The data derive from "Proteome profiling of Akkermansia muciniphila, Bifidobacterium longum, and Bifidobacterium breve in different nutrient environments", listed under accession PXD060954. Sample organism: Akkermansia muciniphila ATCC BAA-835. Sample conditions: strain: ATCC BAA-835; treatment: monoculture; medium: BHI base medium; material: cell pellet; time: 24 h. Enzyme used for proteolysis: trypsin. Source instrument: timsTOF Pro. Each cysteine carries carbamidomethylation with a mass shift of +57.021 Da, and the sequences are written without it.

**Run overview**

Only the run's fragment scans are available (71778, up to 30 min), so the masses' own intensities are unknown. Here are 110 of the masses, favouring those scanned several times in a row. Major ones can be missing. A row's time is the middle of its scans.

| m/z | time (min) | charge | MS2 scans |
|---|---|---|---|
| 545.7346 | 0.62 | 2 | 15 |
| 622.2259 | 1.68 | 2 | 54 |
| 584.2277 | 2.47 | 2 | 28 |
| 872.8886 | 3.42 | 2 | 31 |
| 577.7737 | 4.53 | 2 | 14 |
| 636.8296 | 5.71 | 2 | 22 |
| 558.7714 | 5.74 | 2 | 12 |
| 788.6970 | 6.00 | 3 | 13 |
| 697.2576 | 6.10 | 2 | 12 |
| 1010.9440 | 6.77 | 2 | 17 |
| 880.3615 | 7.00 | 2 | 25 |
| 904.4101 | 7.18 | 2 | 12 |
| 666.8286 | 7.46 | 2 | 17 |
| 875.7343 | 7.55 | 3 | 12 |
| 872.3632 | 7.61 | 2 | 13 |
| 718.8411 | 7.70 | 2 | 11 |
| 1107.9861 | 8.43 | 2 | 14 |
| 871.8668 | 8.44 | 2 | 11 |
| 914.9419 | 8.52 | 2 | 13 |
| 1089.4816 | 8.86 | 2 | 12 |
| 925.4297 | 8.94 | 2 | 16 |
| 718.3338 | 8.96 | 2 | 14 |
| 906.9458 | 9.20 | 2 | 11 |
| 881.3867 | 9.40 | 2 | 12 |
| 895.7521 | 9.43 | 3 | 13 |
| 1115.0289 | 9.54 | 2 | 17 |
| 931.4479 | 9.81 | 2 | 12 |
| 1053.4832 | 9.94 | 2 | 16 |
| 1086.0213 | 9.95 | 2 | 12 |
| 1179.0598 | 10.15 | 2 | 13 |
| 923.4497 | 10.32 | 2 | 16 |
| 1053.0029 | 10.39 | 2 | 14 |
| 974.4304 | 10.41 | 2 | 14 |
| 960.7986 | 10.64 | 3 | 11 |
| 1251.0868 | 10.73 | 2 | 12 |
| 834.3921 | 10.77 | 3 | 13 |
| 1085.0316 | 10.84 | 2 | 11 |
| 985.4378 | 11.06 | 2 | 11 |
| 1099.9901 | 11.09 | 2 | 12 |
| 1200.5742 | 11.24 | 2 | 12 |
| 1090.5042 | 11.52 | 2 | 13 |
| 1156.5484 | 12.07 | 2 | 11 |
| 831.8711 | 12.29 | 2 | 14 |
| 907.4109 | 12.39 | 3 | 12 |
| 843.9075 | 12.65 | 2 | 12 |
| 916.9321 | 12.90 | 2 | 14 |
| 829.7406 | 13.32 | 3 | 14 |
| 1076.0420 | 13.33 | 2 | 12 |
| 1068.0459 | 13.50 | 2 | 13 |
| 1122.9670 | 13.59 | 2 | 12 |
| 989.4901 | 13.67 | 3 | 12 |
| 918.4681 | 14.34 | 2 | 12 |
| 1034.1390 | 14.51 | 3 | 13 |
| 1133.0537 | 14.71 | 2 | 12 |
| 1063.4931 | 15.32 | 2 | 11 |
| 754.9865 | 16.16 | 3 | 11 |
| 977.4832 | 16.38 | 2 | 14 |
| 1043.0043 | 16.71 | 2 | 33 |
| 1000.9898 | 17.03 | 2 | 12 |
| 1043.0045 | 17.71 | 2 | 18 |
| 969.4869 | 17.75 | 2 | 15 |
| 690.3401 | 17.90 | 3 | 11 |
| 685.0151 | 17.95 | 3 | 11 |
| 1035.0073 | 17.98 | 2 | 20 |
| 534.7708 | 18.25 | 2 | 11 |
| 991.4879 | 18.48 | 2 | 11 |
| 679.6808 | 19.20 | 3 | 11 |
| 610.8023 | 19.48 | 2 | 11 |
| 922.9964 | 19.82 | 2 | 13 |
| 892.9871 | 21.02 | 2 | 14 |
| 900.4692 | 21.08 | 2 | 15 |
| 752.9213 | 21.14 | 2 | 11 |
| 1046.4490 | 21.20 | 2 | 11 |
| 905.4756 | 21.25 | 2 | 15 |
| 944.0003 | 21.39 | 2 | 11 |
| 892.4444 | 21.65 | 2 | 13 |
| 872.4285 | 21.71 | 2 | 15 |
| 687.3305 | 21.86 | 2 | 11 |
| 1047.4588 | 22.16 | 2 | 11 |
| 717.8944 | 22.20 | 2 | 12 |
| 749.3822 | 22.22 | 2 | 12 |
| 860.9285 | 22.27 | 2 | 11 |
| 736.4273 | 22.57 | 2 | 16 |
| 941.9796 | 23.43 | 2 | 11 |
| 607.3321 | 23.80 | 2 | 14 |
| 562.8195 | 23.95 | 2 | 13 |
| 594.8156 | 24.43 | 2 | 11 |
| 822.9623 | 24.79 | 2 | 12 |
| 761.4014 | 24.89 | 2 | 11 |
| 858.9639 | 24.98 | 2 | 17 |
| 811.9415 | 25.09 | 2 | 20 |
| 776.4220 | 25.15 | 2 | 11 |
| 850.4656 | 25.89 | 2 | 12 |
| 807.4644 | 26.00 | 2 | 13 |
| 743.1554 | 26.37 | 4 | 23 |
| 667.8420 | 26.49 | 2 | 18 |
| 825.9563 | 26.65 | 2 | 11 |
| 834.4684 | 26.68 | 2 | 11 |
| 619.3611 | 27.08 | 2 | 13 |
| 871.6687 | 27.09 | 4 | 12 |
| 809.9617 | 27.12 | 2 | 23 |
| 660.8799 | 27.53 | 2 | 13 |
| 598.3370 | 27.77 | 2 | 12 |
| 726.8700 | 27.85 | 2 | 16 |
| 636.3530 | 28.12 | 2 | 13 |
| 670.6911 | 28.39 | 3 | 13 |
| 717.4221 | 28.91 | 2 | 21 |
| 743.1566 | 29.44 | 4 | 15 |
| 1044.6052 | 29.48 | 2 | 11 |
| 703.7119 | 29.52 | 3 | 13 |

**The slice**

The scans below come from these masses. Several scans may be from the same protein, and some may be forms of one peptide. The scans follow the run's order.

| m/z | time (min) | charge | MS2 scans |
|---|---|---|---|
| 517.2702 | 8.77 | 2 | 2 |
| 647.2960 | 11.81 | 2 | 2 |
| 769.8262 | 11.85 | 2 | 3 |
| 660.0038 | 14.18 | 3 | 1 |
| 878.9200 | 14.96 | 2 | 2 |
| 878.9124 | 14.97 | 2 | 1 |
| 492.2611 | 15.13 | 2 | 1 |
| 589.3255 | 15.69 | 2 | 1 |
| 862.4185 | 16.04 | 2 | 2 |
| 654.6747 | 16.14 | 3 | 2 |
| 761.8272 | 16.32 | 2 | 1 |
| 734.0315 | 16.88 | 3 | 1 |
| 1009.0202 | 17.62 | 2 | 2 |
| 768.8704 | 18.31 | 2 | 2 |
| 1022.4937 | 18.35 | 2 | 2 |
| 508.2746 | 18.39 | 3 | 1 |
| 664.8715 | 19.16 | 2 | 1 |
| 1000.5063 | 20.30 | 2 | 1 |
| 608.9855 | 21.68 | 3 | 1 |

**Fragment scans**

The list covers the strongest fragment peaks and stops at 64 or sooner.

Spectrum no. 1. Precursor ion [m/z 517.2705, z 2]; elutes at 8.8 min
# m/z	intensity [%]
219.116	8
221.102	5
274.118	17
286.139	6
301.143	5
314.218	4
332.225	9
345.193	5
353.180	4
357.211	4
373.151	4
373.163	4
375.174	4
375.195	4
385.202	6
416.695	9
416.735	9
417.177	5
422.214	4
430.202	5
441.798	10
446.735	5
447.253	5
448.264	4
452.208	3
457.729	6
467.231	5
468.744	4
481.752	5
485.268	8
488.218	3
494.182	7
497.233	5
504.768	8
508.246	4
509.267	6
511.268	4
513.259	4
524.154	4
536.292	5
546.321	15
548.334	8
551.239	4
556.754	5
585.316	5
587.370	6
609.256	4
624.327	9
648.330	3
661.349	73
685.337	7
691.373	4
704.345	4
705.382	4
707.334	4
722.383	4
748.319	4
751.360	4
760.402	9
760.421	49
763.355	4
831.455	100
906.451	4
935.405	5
Candidate peptides: {"AMAVDVDGKK": "very high"}
What each peak is:
| m/z | ion |
|---|---|
| 332.225 | y3 |
| 447.253 | y4 |
| 546.321 | y5 |
| 661.349 | y6 |
| 760.421 | y7 |
| 831.455 | y8 |
| 481.752 | y9(2+) |
| 274.118 | b3 |
| 488.218 | b5 |
| 314.218 | y3-18 |
| 286.139 | AVD internal |
| 417.177 | MAVD internal |

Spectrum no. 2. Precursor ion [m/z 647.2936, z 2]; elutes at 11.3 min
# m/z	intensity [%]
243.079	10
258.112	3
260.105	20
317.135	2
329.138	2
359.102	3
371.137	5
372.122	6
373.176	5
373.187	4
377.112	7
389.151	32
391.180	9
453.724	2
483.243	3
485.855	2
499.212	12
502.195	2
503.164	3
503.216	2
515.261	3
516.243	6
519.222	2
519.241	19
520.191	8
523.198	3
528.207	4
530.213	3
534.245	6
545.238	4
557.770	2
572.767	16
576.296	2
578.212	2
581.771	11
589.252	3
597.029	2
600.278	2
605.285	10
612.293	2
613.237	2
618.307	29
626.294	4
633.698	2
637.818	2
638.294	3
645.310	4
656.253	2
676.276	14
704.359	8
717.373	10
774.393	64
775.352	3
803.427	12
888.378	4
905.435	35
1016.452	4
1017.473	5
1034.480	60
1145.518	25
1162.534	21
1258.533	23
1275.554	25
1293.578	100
Candidate peptides: {"MQEMGVVQEDK": "very high"}
What each peak is:
| m/z | ion |
|---|---|
| 391.180 | y3 |
| 519.241 | y4 |
| 618.307 | y5 |
| 717.373 | y6 |
| 774.393 | y7 |
| 905.435 | y8 |
| 1034.480 | y9 |
| 1162.534 | y10 |
| 581.771 | y10(2+) |
| 260.105 | b2 |
| 389.151 | b3 |
| 520.191 | b4 |
| 676.276 | b6 |
| 775.352 | b7 |
| 1145.518 | y10-17 |
| 572.767 | y10-18(2+) |
| 243.079 | b2-17 |
| 371.137 | b3-18 |
| 372.122 | b3-17 |
| 503.164 | b4-17 |
| 638.294 | prec-18(2+) |
| 1293.578 | prec |

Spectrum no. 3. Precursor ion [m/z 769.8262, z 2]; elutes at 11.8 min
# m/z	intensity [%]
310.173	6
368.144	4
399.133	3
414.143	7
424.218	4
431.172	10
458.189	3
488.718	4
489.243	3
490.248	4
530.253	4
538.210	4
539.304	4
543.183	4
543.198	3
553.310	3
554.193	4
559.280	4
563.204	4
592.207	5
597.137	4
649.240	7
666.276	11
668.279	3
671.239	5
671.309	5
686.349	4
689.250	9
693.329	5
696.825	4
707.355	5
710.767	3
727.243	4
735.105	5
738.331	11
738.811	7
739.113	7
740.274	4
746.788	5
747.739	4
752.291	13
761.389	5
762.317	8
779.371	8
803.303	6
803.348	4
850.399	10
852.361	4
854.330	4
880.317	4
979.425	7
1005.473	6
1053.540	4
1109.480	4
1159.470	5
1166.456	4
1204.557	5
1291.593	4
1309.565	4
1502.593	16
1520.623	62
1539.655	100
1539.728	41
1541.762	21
Candidate peptides: {"QGNMEEALQDM(+15.99)EK": "very high"}
What each peak is:
| m/z | ion |
|---|---|
| 538.210 | y4 |
| 666.276 | y5 |
| 779.371 | y6 |
| 850.399 | y7 |
| 979.425 | y8 |
| 431.172 | b4 |
| 689.250 | b6 |
| 649.240 | y5-17 |
| 668.279 | y11-18(2+) |
| 414.143 | b4-17 |
| 543.183 | b5-17 |
| 671.239 | b6-18 |

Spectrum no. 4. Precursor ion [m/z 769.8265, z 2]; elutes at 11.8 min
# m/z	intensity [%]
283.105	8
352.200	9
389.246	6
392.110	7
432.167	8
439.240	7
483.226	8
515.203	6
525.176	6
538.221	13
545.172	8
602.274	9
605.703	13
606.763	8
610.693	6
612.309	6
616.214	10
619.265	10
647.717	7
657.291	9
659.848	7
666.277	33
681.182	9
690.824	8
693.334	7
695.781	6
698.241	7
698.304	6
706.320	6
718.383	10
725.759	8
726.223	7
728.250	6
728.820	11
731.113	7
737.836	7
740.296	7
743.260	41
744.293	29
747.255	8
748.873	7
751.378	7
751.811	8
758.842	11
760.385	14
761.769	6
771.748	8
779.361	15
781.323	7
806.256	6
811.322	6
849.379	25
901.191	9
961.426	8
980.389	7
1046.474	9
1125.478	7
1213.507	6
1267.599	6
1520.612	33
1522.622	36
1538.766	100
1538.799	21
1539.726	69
The same precursor as scan 3 and at about the same time. Recurring here: that scan's y4, y5 and y6.
Candidate peptides: {"QGNMEEALQDM(+15.99)EK": "high"}
What each peak is:
| m/z | ion |
|---|---|
| 538.221 | y4 |
| 666.277 | y5 |
| 779.361 | y6 |
| 602.274 | y5-64 |
| 961.426 | y8-18 |
| 283.105 | b3-17 |
| 743.260 | b7-17 |

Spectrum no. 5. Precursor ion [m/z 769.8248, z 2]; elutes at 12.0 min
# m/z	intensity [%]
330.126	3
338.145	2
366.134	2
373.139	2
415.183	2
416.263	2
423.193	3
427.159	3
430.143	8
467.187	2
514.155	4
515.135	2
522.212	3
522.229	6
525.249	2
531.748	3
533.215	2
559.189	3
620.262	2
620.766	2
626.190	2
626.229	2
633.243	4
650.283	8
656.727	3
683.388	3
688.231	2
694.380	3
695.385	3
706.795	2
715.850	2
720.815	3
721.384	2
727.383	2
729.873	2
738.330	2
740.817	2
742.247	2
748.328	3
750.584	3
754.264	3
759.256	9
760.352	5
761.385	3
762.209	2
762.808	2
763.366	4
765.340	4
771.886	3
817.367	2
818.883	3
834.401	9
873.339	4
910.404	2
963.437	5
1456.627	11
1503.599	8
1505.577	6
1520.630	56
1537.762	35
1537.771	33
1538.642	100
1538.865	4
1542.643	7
Candidate peptides: {"QGNM(+15.99)EEALQDMEK": "high"}
What each peak is:
| m/z | ion |
|---|---|
| 522.229 | y4 |
| 650.283 | y5 |
| 763.366 | y6 |
| 834.401 | y7 |
| 963.437 | y8 |
| 620.262 | y10(2+) |
| 633.243 | y5-17 |
| 817.367 | y7-17 |
| 430.143 | b4-17 |
| 559.189 | b5-17 |
| 688.231 | b6-17 |
| 759.256 | b7-17 |
| 1538.642 | prec |
| 620.766 | y10(2+)+i |

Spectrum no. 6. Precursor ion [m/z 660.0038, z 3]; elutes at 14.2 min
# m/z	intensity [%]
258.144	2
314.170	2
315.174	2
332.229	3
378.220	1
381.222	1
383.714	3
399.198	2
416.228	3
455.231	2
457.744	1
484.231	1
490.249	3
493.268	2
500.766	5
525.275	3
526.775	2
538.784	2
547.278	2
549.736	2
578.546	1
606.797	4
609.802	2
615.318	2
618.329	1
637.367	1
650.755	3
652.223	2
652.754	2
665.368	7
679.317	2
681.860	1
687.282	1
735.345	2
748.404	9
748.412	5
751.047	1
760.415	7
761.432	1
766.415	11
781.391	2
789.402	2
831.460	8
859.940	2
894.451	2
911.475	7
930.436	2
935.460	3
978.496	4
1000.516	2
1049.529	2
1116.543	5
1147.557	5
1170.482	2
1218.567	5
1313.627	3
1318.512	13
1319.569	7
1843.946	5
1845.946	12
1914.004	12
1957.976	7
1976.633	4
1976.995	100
Relative to scan 1, this peptide measures about 944.46 Da heavier. The peaks in common include that scan's y3, y7 and y8.
Candidate peptides: {"NRPSPLTYAM(+15.99)AVDVDGKK": "high"}
What each peak is:
| m/z | ion |
|---|---|
| 332.229 | y3 |
| 760.415 | y7 |
| 831.460 | y8 |
| 416.228 | y8(2+) |
| 978.496 | y9 |
| 1049.529 | y10 |
| 525.275 | y10(2+) |
| 606.797 | y11(2+) |
| 1313.627 | y12 |
| 455.231 | b4 |
| 665.368 | b6 |
| 766.415 | b7 |
| 383.714 | b7(2+) |
| 1000.516 | b9 |
| 500.766 | b9(2+) |
| 1147.557 | b10 |
| 609.802 | b11(2+) |
| 493.268 | y10-64(2+) |
| 1845.946 | y17-18 |
| 748.412 | b7-18 |
| 911.475 | b8-18 |
| 314.170 | VDV internal |

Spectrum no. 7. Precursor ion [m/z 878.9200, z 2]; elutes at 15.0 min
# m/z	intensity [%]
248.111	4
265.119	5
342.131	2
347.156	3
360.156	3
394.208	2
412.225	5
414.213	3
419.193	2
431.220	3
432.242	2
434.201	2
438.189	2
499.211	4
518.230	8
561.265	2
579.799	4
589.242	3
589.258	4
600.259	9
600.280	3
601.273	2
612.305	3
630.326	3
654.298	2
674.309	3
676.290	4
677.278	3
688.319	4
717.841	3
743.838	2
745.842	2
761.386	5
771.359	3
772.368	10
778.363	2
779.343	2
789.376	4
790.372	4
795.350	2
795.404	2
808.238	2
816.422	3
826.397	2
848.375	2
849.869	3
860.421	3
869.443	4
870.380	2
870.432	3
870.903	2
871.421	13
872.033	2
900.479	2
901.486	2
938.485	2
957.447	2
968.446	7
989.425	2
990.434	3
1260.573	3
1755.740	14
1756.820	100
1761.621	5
Candidate peptides: {"PDFSAASLPGDNPGANAR": "low"}
What each peak is:
| m/z | ion |
|---|---|
| 968.446 | y10 |
| 360.156 | b3 |
| 518.230 | b5 |
| 589.258 | b6 |
| 676.290 | b7 |
| 789.376 | b8 |
| 414.213 | y4-17 |
| 771.359 | b8-18 |
| 561.265 | a6 |
| 761.386 | a8 |
| 1756.820 | prec |

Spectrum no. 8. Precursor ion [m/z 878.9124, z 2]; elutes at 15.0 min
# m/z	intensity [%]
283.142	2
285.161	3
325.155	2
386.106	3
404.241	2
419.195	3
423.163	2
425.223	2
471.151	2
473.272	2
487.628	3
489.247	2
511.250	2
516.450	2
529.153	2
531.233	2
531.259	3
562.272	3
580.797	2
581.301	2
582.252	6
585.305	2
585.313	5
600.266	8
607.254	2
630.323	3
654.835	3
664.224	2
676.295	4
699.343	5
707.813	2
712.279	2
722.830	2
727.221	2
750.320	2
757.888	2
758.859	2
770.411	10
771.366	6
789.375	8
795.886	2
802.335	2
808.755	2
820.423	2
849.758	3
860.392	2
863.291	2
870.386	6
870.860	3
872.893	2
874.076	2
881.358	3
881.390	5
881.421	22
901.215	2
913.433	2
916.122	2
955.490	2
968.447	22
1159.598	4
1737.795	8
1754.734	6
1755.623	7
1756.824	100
Candidate peptides: {"PDFSAASLPGDNPGANAR": "low"}
What each peak is:
| m/z | ion |
|---|---|
| 585.313 | y6 |
| 699.343 | y7 |
| 968.447 | y10 |
| 676.295 | b7 |
| 789.375 | b8 |
| 771.366 | b8-18 |
| 870.386 | prec-17(2+) |
| 1756.824 | prec |

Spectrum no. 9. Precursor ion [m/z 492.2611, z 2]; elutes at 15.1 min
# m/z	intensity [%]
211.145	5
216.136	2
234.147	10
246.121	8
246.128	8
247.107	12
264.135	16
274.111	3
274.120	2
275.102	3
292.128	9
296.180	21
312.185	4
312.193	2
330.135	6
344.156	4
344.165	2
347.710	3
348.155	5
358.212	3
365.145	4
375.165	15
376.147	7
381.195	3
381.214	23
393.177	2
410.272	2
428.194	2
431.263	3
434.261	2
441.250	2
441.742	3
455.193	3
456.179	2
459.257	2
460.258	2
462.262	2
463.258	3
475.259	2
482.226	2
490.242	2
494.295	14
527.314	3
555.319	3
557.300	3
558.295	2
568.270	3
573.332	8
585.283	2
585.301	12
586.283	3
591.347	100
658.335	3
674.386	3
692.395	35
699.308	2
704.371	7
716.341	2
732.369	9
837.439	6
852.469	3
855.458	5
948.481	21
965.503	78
Candidate peptides: {"QYTPLFSK": "very high"}
What each peak is:
| m/z | ion |
|---|---|
| 234.147 | y2 |
| 381.214 | y3 |
| 494.295 | y4 |
| 591.347 | y5 |
| 296.180 | y5(2+) |
| 692.395 | y6 |
| 855.458 | y7 |
| 292.128 | b2 |
| 393.177 | b3 |
| 216.136 | y2-18 |
| 573.332 | y5-18 |
| 674.386 | y6-18 |
| 837.439 | y7-18 |
| 274.120 | b2-18 |
| 275.102 | b2-17 |
| 375.165 | b3-18 |
| 376.147 | b3-17 |
| 585.301 | b5-18 |
| 586.283 | b5-17 |
| 732.369 | b6-18 |
| 264.135 | a2 |
| 211.145 | PL internal |
| 312.193 | TPL internal |
| 358.212 | PLF internal |
| 459.257 | TPLF internal |

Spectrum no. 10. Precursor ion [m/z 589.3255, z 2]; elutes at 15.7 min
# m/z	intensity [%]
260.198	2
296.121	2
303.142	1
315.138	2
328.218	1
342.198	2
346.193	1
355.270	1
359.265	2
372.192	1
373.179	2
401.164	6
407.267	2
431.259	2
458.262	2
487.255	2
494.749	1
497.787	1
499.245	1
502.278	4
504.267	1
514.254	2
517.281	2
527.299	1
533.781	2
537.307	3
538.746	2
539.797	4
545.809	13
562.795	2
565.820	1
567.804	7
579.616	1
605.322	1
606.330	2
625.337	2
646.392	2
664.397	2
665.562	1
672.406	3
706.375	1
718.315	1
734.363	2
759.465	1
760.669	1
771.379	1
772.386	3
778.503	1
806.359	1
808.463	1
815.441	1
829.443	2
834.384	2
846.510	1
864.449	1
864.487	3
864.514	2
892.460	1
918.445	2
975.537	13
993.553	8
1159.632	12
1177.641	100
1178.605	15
Candidate peptides: {"SPESLKEFLK": "very high"}
What each peak is:
| m/z | ion |
|---|---|
| 260.198 | y2 |
| 407.267 | y3 |
| 664.397 | y5 |
| 864.514 | y7 |
| 993.553 | y8 |
| 545.809 | y9(2+) |
| 401.164 | b4 |
| 514.254 | b5 |
| 771.379 | b7 |
| 918.445 | b8 |
| 646.392 | y5-18 |
| 759.465 | y6-18 |
| 846.510 | y7-18 |
| 975.537 | y8-18 |
| 537.307 | y9-17(2+) |
| 296.121 | b3-18 |
| 1177.641 | prec |

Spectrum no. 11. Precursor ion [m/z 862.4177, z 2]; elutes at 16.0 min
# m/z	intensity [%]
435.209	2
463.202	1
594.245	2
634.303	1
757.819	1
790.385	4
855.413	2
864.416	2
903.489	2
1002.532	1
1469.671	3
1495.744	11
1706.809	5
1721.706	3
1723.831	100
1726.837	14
Candidate peptides: {"NNPHMQVIGVNVMDR": "high"}
What each peak is:
| m/z | ion |
|---|---|
| 634.303 | y5 |
| 790.385 | y7 |
| 1002.532 | y9 |
| 1495.744 | y13 |
| 463.202 | b4 |
| 594.245 | b5 |
| 435.209 | a4 |
| 1723.831 | prec |

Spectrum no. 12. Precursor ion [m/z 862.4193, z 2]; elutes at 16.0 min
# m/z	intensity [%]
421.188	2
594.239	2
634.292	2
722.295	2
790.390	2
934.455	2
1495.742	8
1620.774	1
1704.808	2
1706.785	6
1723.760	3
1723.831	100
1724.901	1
The same precursor as scan 11 and at about the same time. The peaks in common include that scan's b5, y5, y7 and y13.
Candidate peptides: {"NNPHMQVIGVNVMDR": "high"}
What each peak is:
| m/z | ion |
|---|---|
| 421.188 | y3 |
| 634.292 | y5 |
| 790.390 | y7 |
| 1495.742 | y13 |
| 594.239 | b5 |
| 722.295 | b6 |
| 934.455 | b8 |
| 1723.831 | prec |

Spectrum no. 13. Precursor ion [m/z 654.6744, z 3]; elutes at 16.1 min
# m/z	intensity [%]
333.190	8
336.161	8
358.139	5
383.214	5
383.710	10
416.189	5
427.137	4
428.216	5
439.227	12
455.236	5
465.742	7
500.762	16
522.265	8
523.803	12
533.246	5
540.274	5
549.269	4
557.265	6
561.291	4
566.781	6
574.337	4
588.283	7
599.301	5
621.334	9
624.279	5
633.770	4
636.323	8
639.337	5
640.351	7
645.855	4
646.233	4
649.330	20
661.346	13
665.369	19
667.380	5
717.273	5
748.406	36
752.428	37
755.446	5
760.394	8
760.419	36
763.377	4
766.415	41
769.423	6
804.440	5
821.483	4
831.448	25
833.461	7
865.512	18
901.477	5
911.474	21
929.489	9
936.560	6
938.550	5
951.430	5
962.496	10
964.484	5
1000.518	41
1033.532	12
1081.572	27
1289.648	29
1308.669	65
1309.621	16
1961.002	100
Compared with scan 6, this peptide measures about 15.99 Da lighter. Shared peaks include scan 6's b4, b6, b7, b7(2+), b9, b9(2+), y7 and y8. Moved by the same mass: scan 6's y9 to 962.496, y10 to 1033.532.
Candidate peptides: {"NRPSPLTYAMAVDVDGKK": "high"}
What each peak is:
| m/z | ion |
|---|---|
| 661.346 | y6 |
| 760.419 | y7 |
| 831.448 | y8 |
| 962.496 | y9 |
| 1033.532 | y10 |
| 649.330 | y12(2+) |
| 455.236 | b4 |
| 665.369 | b6 |
| 333.190 | b6(2+) |
| 766.415 | b7 |
| 383.710 | b7(2+) |
| 929.489 | b8 |
| 1000.518 | b9 |
| 500.762 | b9(2+) |
| 748.406 | b7-18 |
| 911.474 | b8-18 |

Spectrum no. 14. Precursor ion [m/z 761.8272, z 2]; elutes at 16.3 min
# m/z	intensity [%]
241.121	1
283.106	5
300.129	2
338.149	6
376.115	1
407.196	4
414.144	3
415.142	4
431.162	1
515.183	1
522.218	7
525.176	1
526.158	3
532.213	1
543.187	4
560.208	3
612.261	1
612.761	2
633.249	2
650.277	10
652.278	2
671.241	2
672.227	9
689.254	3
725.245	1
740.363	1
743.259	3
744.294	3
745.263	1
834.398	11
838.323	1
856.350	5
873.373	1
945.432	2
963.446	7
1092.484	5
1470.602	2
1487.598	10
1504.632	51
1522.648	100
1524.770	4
Against scan 5, this peptide measures about 16.00 Da lighter. The peaks in common include that scan's y4, y5, y7 and y8. Moved by the same mass, divided by the ion's charge: scan 5's y10(2+) to 612.261.
Candidate peptides: {"QGNMEEALQDMEK": "very high"}
What each peak is:
| m/z | ion |
|---|---|
| 407.196 | y3 |
| 522.218 | y4 |
| 650.277 | y5 |
| 834.398 | y7 |
| 963.446 | y8 |
| 1092.484 | y9 |
| 612.261 | y10(2+) |
| 300.129 | b3 |
| 431.162 | b4 |
| 560.208 | b5 |
| 689.254 | b6 |
| 873.373 | b8 |
| 633.249 | y5-17 |
| 945.432 | y8-18 |
| 283.106 | b3-17 |
| 414.144 | b4-17 |
| 543.187 | b5-17 |
| 671.241 | b6-18 |
| 672.227 | b6-17 |
| 743.259 | b7-17 |
| 856.350 | b8-17 |
| 532.213 | a5 |
| 1522.648 | prec |
| 376.115 | DME internal |

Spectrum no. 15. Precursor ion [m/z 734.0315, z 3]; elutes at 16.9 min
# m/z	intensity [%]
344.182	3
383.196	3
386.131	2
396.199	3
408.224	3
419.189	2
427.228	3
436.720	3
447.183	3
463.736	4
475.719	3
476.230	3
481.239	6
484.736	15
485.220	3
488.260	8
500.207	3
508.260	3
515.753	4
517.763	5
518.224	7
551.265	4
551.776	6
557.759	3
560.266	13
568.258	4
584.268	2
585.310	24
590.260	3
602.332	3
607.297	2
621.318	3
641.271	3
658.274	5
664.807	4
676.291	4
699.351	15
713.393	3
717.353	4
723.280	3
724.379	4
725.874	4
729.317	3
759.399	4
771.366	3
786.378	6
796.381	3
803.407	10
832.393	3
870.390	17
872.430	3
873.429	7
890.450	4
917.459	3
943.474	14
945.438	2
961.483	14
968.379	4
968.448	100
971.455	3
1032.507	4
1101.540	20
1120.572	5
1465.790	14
Candidate peptides: {"AMLKPDFSAASLPGDNPGANAR": "high"}
What each peak is:
| m/z | ion |
|---|---|
| 488.260 | y5 |
| 585.310 | y6 |
| 699.351 | y7 |
| 968.448 | y10 |
| 484.736 | y10(2+) |
| 803.407 | b7 |
| 890.450 | b8 |
| 961.483 | b9 |
| 481.239 | b9(2+) |
| 1032.507 | b10 |
| 796.381 | y8-18 |
| 475.719 | y10-18(2+) |
| 870.390 | y18-17(2+) |
| 786.378 | b7-17 |
| 872.430 | b8-18 |
| 873.429 | b8-17 |
| 436.720 | b8-18(2+) |
| 943.474 | b9-18 |
| 1101.540 | b11-18 |
| 551.265 | b11-18(2+) |
| 551.776 | b11-17(2+) |
| 447.183 | PDFS internal |
| 518.224 | PDFSA internal |

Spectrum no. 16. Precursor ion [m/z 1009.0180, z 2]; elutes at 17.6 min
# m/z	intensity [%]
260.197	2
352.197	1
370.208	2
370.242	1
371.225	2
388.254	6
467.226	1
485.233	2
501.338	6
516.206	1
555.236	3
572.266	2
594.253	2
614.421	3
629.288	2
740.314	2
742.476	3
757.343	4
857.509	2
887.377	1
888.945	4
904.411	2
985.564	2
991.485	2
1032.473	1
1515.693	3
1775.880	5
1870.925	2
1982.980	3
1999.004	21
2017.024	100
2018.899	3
Candidate peptides: {"QIQDSGQFQQDQIIQLK": "very high"}
What each peak is:
| m/z | ion |
|---|---|
| 260.197 | y2 |
| 388.254 | y3 |
| 501.338 | y4 |
| 614.421 | y5 |
| 742.476 | y6 |
| 857.509 | y7 |
| 985.564 | y8 |
| 1775.880 | y15 |
| 370.208 | b3 |
| 485.233 | b4 |
| 572.266 | b5 |
| 629.288 | b6 |
| 757.343 | b7 |
| 904.411 | b8 |
| 1032.473 | b9 |
| 1870.925 | b16 |
| 370.242 | y3-18 |
| 371.225 | y3-17 |
| 352.197 | b3-18 |
| 467.226 | b4-18 |
| 555.236 | b5-17 |
| 740.314 | b7-17 |
| 887.377 | b8-17 |
| 2017.024 | prec |

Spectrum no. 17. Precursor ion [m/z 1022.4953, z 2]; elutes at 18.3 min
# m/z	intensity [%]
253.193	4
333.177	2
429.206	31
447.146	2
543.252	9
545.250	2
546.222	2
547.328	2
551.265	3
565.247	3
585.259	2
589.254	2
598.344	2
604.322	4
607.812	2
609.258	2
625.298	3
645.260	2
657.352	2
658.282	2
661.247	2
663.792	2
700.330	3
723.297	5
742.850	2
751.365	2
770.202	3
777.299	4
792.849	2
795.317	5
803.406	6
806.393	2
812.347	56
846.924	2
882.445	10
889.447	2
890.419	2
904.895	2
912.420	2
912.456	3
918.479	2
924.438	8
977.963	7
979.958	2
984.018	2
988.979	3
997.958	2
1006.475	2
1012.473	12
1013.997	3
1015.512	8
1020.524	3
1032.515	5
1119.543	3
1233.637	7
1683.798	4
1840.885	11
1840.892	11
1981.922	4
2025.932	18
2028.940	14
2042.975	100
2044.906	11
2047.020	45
Compared with scan 15, the neutral mass is about 156.10 Da lighter. Shared peaks include scan 15's b7 and b10. Shifted by that mass: that scan's y6 to 429.206 (y5 here), y7 to 543.252 (y6 here), y10 to 812.347 (y9 here).
Candidate peptides: {"AMLKPDFSAASLPGDNPGANA": "high"}
What each peak is:
| m/z | ion |
|---|---|
| 429.206 | y5 |
| 543.252 | y6 |
| 658.282 | y7 |
| 812.347 | y9 |
| 1012.473 | y11 |
| 803.406 | b7 |
| 1032.515 | b10 |
| 1119.543 | b11 |
| 751.365 | b15(2+) |
| 1840.892 | b19 |
| 977.963 | b20(2+) |
| 795.317 | y9-17 |
| 912.456 | y19-18(2+) |
| 551.265 | b11-18(2+) |
| 607.812 | b12-18(2+) |
| 742.850 | b15-17(2+) |
| 912.420 | b19-17(2+) |
| 589.254 | PDFSAA internal |

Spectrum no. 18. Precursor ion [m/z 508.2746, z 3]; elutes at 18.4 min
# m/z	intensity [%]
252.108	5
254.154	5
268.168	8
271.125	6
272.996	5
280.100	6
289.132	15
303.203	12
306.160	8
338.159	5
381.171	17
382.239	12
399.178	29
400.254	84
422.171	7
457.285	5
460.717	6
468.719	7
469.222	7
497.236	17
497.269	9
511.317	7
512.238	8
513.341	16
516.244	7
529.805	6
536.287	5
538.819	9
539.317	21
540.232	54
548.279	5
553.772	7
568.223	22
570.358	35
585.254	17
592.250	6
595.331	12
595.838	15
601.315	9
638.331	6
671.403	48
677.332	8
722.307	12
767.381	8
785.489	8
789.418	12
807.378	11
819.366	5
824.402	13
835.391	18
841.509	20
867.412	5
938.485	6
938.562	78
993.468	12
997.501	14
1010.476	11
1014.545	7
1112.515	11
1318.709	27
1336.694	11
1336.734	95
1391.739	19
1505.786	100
Candidate peptides: {"WFNHPGLTGLPVGK": "very high"}
What each peak is:
| m/z | ion |
|---|---|
| 303.203 | y3 |
| 400.254 | y4 |
| 513.341 | y5 |
| 570.358 | y6 |
| 671.403 | y7 |
| 841.509 | y9 |
| 938.562 | y10 |
| 595.331 | y12(2+) |
| 1336.734 | y13 |
| 585.254 | b4 |
| 1010.476 | b9 |
| 529.805 | y11-17(2+) |
| 1318.709 | y13-18 |
| 568.223 | b4-17 |
| 722.307 | b6-17 |
| 835.391 | b7-17 |
| 468.719 | b8-17(2+) |
| 993.468 | b9-17 |
| 497.236 | b9-17(2+) |
| 553.772 | b10-17(2+) |
| 306.160 | a2 |
| 252.108 | NH internal |
| 399.178 | FNH internal |
| 539.317 | PGLTGL internal |
| 469.222 | b8-17(2+)+i |
| 595.838 | y12(2+)+i |

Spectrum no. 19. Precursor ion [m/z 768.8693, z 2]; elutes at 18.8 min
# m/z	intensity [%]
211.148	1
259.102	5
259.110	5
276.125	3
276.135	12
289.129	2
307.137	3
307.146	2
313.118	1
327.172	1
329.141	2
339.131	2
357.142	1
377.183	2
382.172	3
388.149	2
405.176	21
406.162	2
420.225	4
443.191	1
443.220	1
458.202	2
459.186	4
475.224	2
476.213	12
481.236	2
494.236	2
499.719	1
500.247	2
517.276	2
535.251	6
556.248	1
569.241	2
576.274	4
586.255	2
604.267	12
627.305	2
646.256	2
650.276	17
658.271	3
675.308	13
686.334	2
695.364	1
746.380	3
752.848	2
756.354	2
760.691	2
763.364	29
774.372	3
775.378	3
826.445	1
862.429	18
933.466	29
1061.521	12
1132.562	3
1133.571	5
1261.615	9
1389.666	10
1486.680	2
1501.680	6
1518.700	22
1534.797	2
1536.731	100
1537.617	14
Candidate peptides: {"FQEAQAVLDDLCK": "very high"}
What each peak is:
| m/z | ion |
|---|---|
| 307.146 | y2 |
| 420.225 | y3 |
| 535.251 | y4 |
| 650.276 | y5 |
| 763.364 | y6 |
| 862.429 | y7 |
| 933.466 | y8 |
| 1061.521 | y9 |
| 1132.562 | y10 |
| 1261.615 | y11 |
| 1389.666 | y12 |
| 276.135 | b2 |
| 405.176 | b3 |
| 476.213 | b4 |
| 604.267 | b5 |
| 675.308 | b6 |
| 774.372 | b7 |
| 686.334 | y12-18(2+) |
| 259.110 | b2-17 |
| 388.149 | b3-17 |
| 458.202 | b4-18 |
| 459.186 | b4-17 |
| 586.255 | b5-18 |
| 658.271 | b6-17 |
| 756.354 | b7-18 |
| 377.183 | a3 |
| 576.274 | a5 |
| 746.380 | a7 |
| 1536.731 | prec |
| 329.141 | QEA internal |

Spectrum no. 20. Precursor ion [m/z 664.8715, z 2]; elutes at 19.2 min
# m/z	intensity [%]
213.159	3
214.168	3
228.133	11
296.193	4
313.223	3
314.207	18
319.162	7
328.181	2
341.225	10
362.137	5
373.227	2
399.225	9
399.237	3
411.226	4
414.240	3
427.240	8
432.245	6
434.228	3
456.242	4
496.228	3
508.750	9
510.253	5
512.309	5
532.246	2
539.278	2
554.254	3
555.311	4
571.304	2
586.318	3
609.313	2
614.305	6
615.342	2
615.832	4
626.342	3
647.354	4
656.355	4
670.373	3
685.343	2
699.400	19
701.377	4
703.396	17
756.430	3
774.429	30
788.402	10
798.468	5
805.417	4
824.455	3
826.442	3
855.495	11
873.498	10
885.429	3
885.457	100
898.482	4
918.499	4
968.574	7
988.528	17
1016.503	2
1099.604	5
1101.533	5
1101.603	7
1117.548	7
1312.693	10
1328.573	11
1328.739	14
Candidate peptides: {"VQIDVAGTLLN(+0.98)GK": "high"}
What each peak is:
| m/z | ion |
|---|---|
| 319.162 | y3 |
| 432.245 | y4 |
| 703.396 | y7 |
| 774.429 | y8 |
| 873.498 | y9 |
| 988.528 | y10 |
| 1101.603 | y11 |
| 615.342 | y12(2+) |
| 228.133 | b2 |
| 341.225 | b3 |
| 456.242 | b4 |
| 555.311 | b5 |
| 626.342 | b6 |
| 756.430 | y8-18 |
| 855.495 | y9-18 |
| 609.313 | b6-17 |
| 313.223 | a3 |
| 656.355 | prec-17(2+) |
| 1328.739 | prec |
| 399.225 | IDVA internal |

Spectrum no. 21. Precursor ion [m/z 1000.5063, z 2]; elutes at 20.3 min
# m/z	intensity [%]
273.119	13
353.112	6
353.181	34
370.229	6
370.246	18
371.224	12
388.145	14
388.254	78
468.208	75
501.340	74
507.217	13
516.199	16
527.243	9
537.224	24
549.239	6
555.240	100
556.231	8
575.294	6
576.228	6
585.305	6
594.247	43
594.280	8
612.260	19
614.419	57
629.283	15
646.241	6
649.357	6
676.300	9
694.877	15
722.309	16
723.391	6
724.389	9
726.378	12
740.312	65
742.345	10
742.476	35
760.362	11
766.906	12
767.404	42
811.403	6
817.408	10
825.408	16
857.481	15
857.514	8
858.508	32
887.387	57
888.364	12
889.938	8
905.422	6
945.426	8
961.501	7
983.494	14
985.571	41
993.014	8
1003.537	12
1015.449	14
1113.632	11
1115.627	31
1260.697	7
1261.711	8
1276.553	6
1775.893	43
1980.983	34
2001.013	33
Compared with scan 16, this peptide measures about 17.02 Da lighter. Shared peaks include scan 16's y3, y4, y5, y6, y7, y8 and y15. Moved by the same mass: that scan's b3 to 353.181, b4 to 468.208, b5 to 555.240, b6 to 612.260, b7 to 740.312.
Candidate peptides: {"(-17.03)-QIQDSGQFQQDQIIQLK": "very high"}
What each peak is:
| m/z | ion |
|---|---|
| 388.254 | y3 |
| 501.340 | y4 |
| 614.419 | y5 |
| 742.476 | y6 |
| 857.514 | y7 |
| 985.571 | y8 |
| 1113.632 | y9 |
| 1260.697 | y10 |
| 694.877 | y11(2+) |
| 723.391 | y12(2+) |
| 766.906 | y13(2+) |
| 1775.893 | y15 |
| 353.181 | b3 |
| 468.208 | b4 |
| 555.240 | b5 |
| 612.260 | b6 |
| 740.312 | b7 |
| 887.387 | b8 |
| 1015.449 | b9 |
| 370.246 | y3-18 |
| 371.224 | y3-17 |
| 537.224 | b5-18 |
| 594.247 | b6-18 |
| 722.309 | b7-18 |
| 527.243 | a5 |
| 273.119 | SGQ internal |
| 388.145 | QDSG internal |
| 1261.711 | y10+i |

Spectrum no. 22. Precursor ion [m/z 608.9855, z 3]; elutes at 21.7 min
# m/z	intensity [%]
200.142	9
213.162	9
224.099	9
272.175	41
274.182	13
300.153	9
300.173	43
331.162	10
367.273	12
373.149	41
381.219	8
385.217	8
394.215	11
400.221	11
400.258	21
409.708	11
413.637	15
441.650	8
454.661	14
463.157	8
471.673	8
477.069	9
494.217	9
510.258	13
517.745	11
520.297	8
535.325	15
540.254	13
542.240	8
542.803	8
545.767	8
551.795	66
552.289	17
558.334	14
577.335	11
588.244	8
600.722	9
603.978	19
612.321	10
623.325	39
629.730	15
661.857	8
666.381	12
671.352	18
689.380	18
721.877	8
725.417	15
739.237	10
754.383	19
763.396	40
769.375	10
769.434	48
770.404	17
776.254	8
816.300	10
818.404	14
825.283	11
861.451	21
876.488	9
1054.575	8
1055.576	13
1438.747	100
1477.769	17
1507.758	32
Candidate peptides: {"WLSPMGVN(+0.98)GIPHAFAVK": "moderate"}
What each peak is:
| m/z | ion |
|---|---|
| 535.325 | y5 |
| 769.434 | y7 |
| 385.217 | y7(2+) |
| 1054.575 | y10 |
| 671.352 | y13(2+) |
| 1438.747 | y14 |
| 763.396 | y15(2+) |
| 300.173 | b2 |
| 1507.758 | y15-18 |
| 754.383 | y15-18(2+) |
| 272.175 | a2 |

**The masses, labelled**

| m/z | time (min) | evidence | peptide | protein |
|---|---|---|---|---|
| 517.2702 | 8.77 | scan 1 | AMAVDVDGKK | Redoxin domain protein (B2UMF4) |
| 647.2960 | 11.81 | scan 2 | MQEMGVVQEDK | Redoxin domain protein (B2UMF4) |
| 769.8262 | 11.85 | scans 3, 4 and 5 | QGNMEEALQDM(+15.99)EK | Redoxin domain protein (B2UMF4) |
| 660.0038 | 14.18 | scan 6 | NRPSPLTYAM(+15.99)AVDVDGKK | Redoxin domain protein (B2UMF4) |
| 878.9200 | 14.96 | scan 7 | PDFSAASLPGDNPGANAR (only a guess) | Redoxin domain protein (B2UMF4), if the peptide is right |
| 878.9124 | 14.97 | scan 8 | PDFSAASLPGDNPGANAR (uncertain) | Redoxin domain protein (B2UMF4), if the peptide is right |
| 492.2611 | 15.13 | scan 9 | QYTPLFSK | Redoxin domain protein (B2UMF4) |
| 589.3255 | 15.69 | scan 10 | SPESLKEFLK | Redoxin domain protein (B2UMF4) |
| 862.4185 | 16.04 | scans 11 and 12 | NNPHMQVIGVNVMDR | Redoxin domain protein (B2UMF4) |
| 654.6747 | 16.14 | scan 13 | NRPSPLTYAMAVDVDGKK | Redoxin domain protein (B2UMF4) |
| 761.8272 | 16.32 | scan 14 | QGNMEEALQDMEK | Redoxin domain protein (B2UMF4) |
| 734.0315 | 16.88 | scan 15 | AMLKPDFSAASLPGDNPGANAR | Redoxin domain protein (B2UMF4) |
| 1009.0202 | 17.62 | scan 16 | QIQDSGQFQQDQIIQLK | Redoxin domain protein (B2UMF4) |
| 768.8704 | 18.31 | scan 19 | FQEAQAVLDDLCK | Redoxin domain protein (B2UMF4) |
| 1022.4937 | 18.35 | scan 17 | AMLKPDFSAASLPGDNPGANA | Redoxin domain protein (B2UMF4) |
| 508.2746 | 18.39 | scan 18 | WFNHPGLTGLPVGK | Redoxin domain protein (B2UMF4) |
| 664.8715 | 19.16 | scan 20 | VQIDVAGTLLN(+0.98)GK | Redoxin domain protein (B2UMF4) |
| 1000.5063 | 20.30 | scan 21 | (-17.03)-QIQDSGQFQQDQIIQLK | Redoxin domain protein (B2UMF4) |
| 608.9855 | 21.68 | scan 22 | WLSPMGVN(+0.98)GIPHAFAVK (uncertain) | Redoxin domain protein (B2UMF4), if the peptide is right |

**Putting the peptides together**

- Scans 1, 2, 3, 4, 5, 6, 9, 10, 11, 12, 13, 14, 15, 16, 17, 18, 19, 20 and 21: 13 peptides of Redoxin domain protein (Amuc_0260, B2UMF4). These scans cover residues 97-111, 113-140, 181-202, 232-248, 261-273, 281-293, 337-349, 392-410 and 413-426 of its 730 residues. Scans 7, 8 and 22 may belong here too.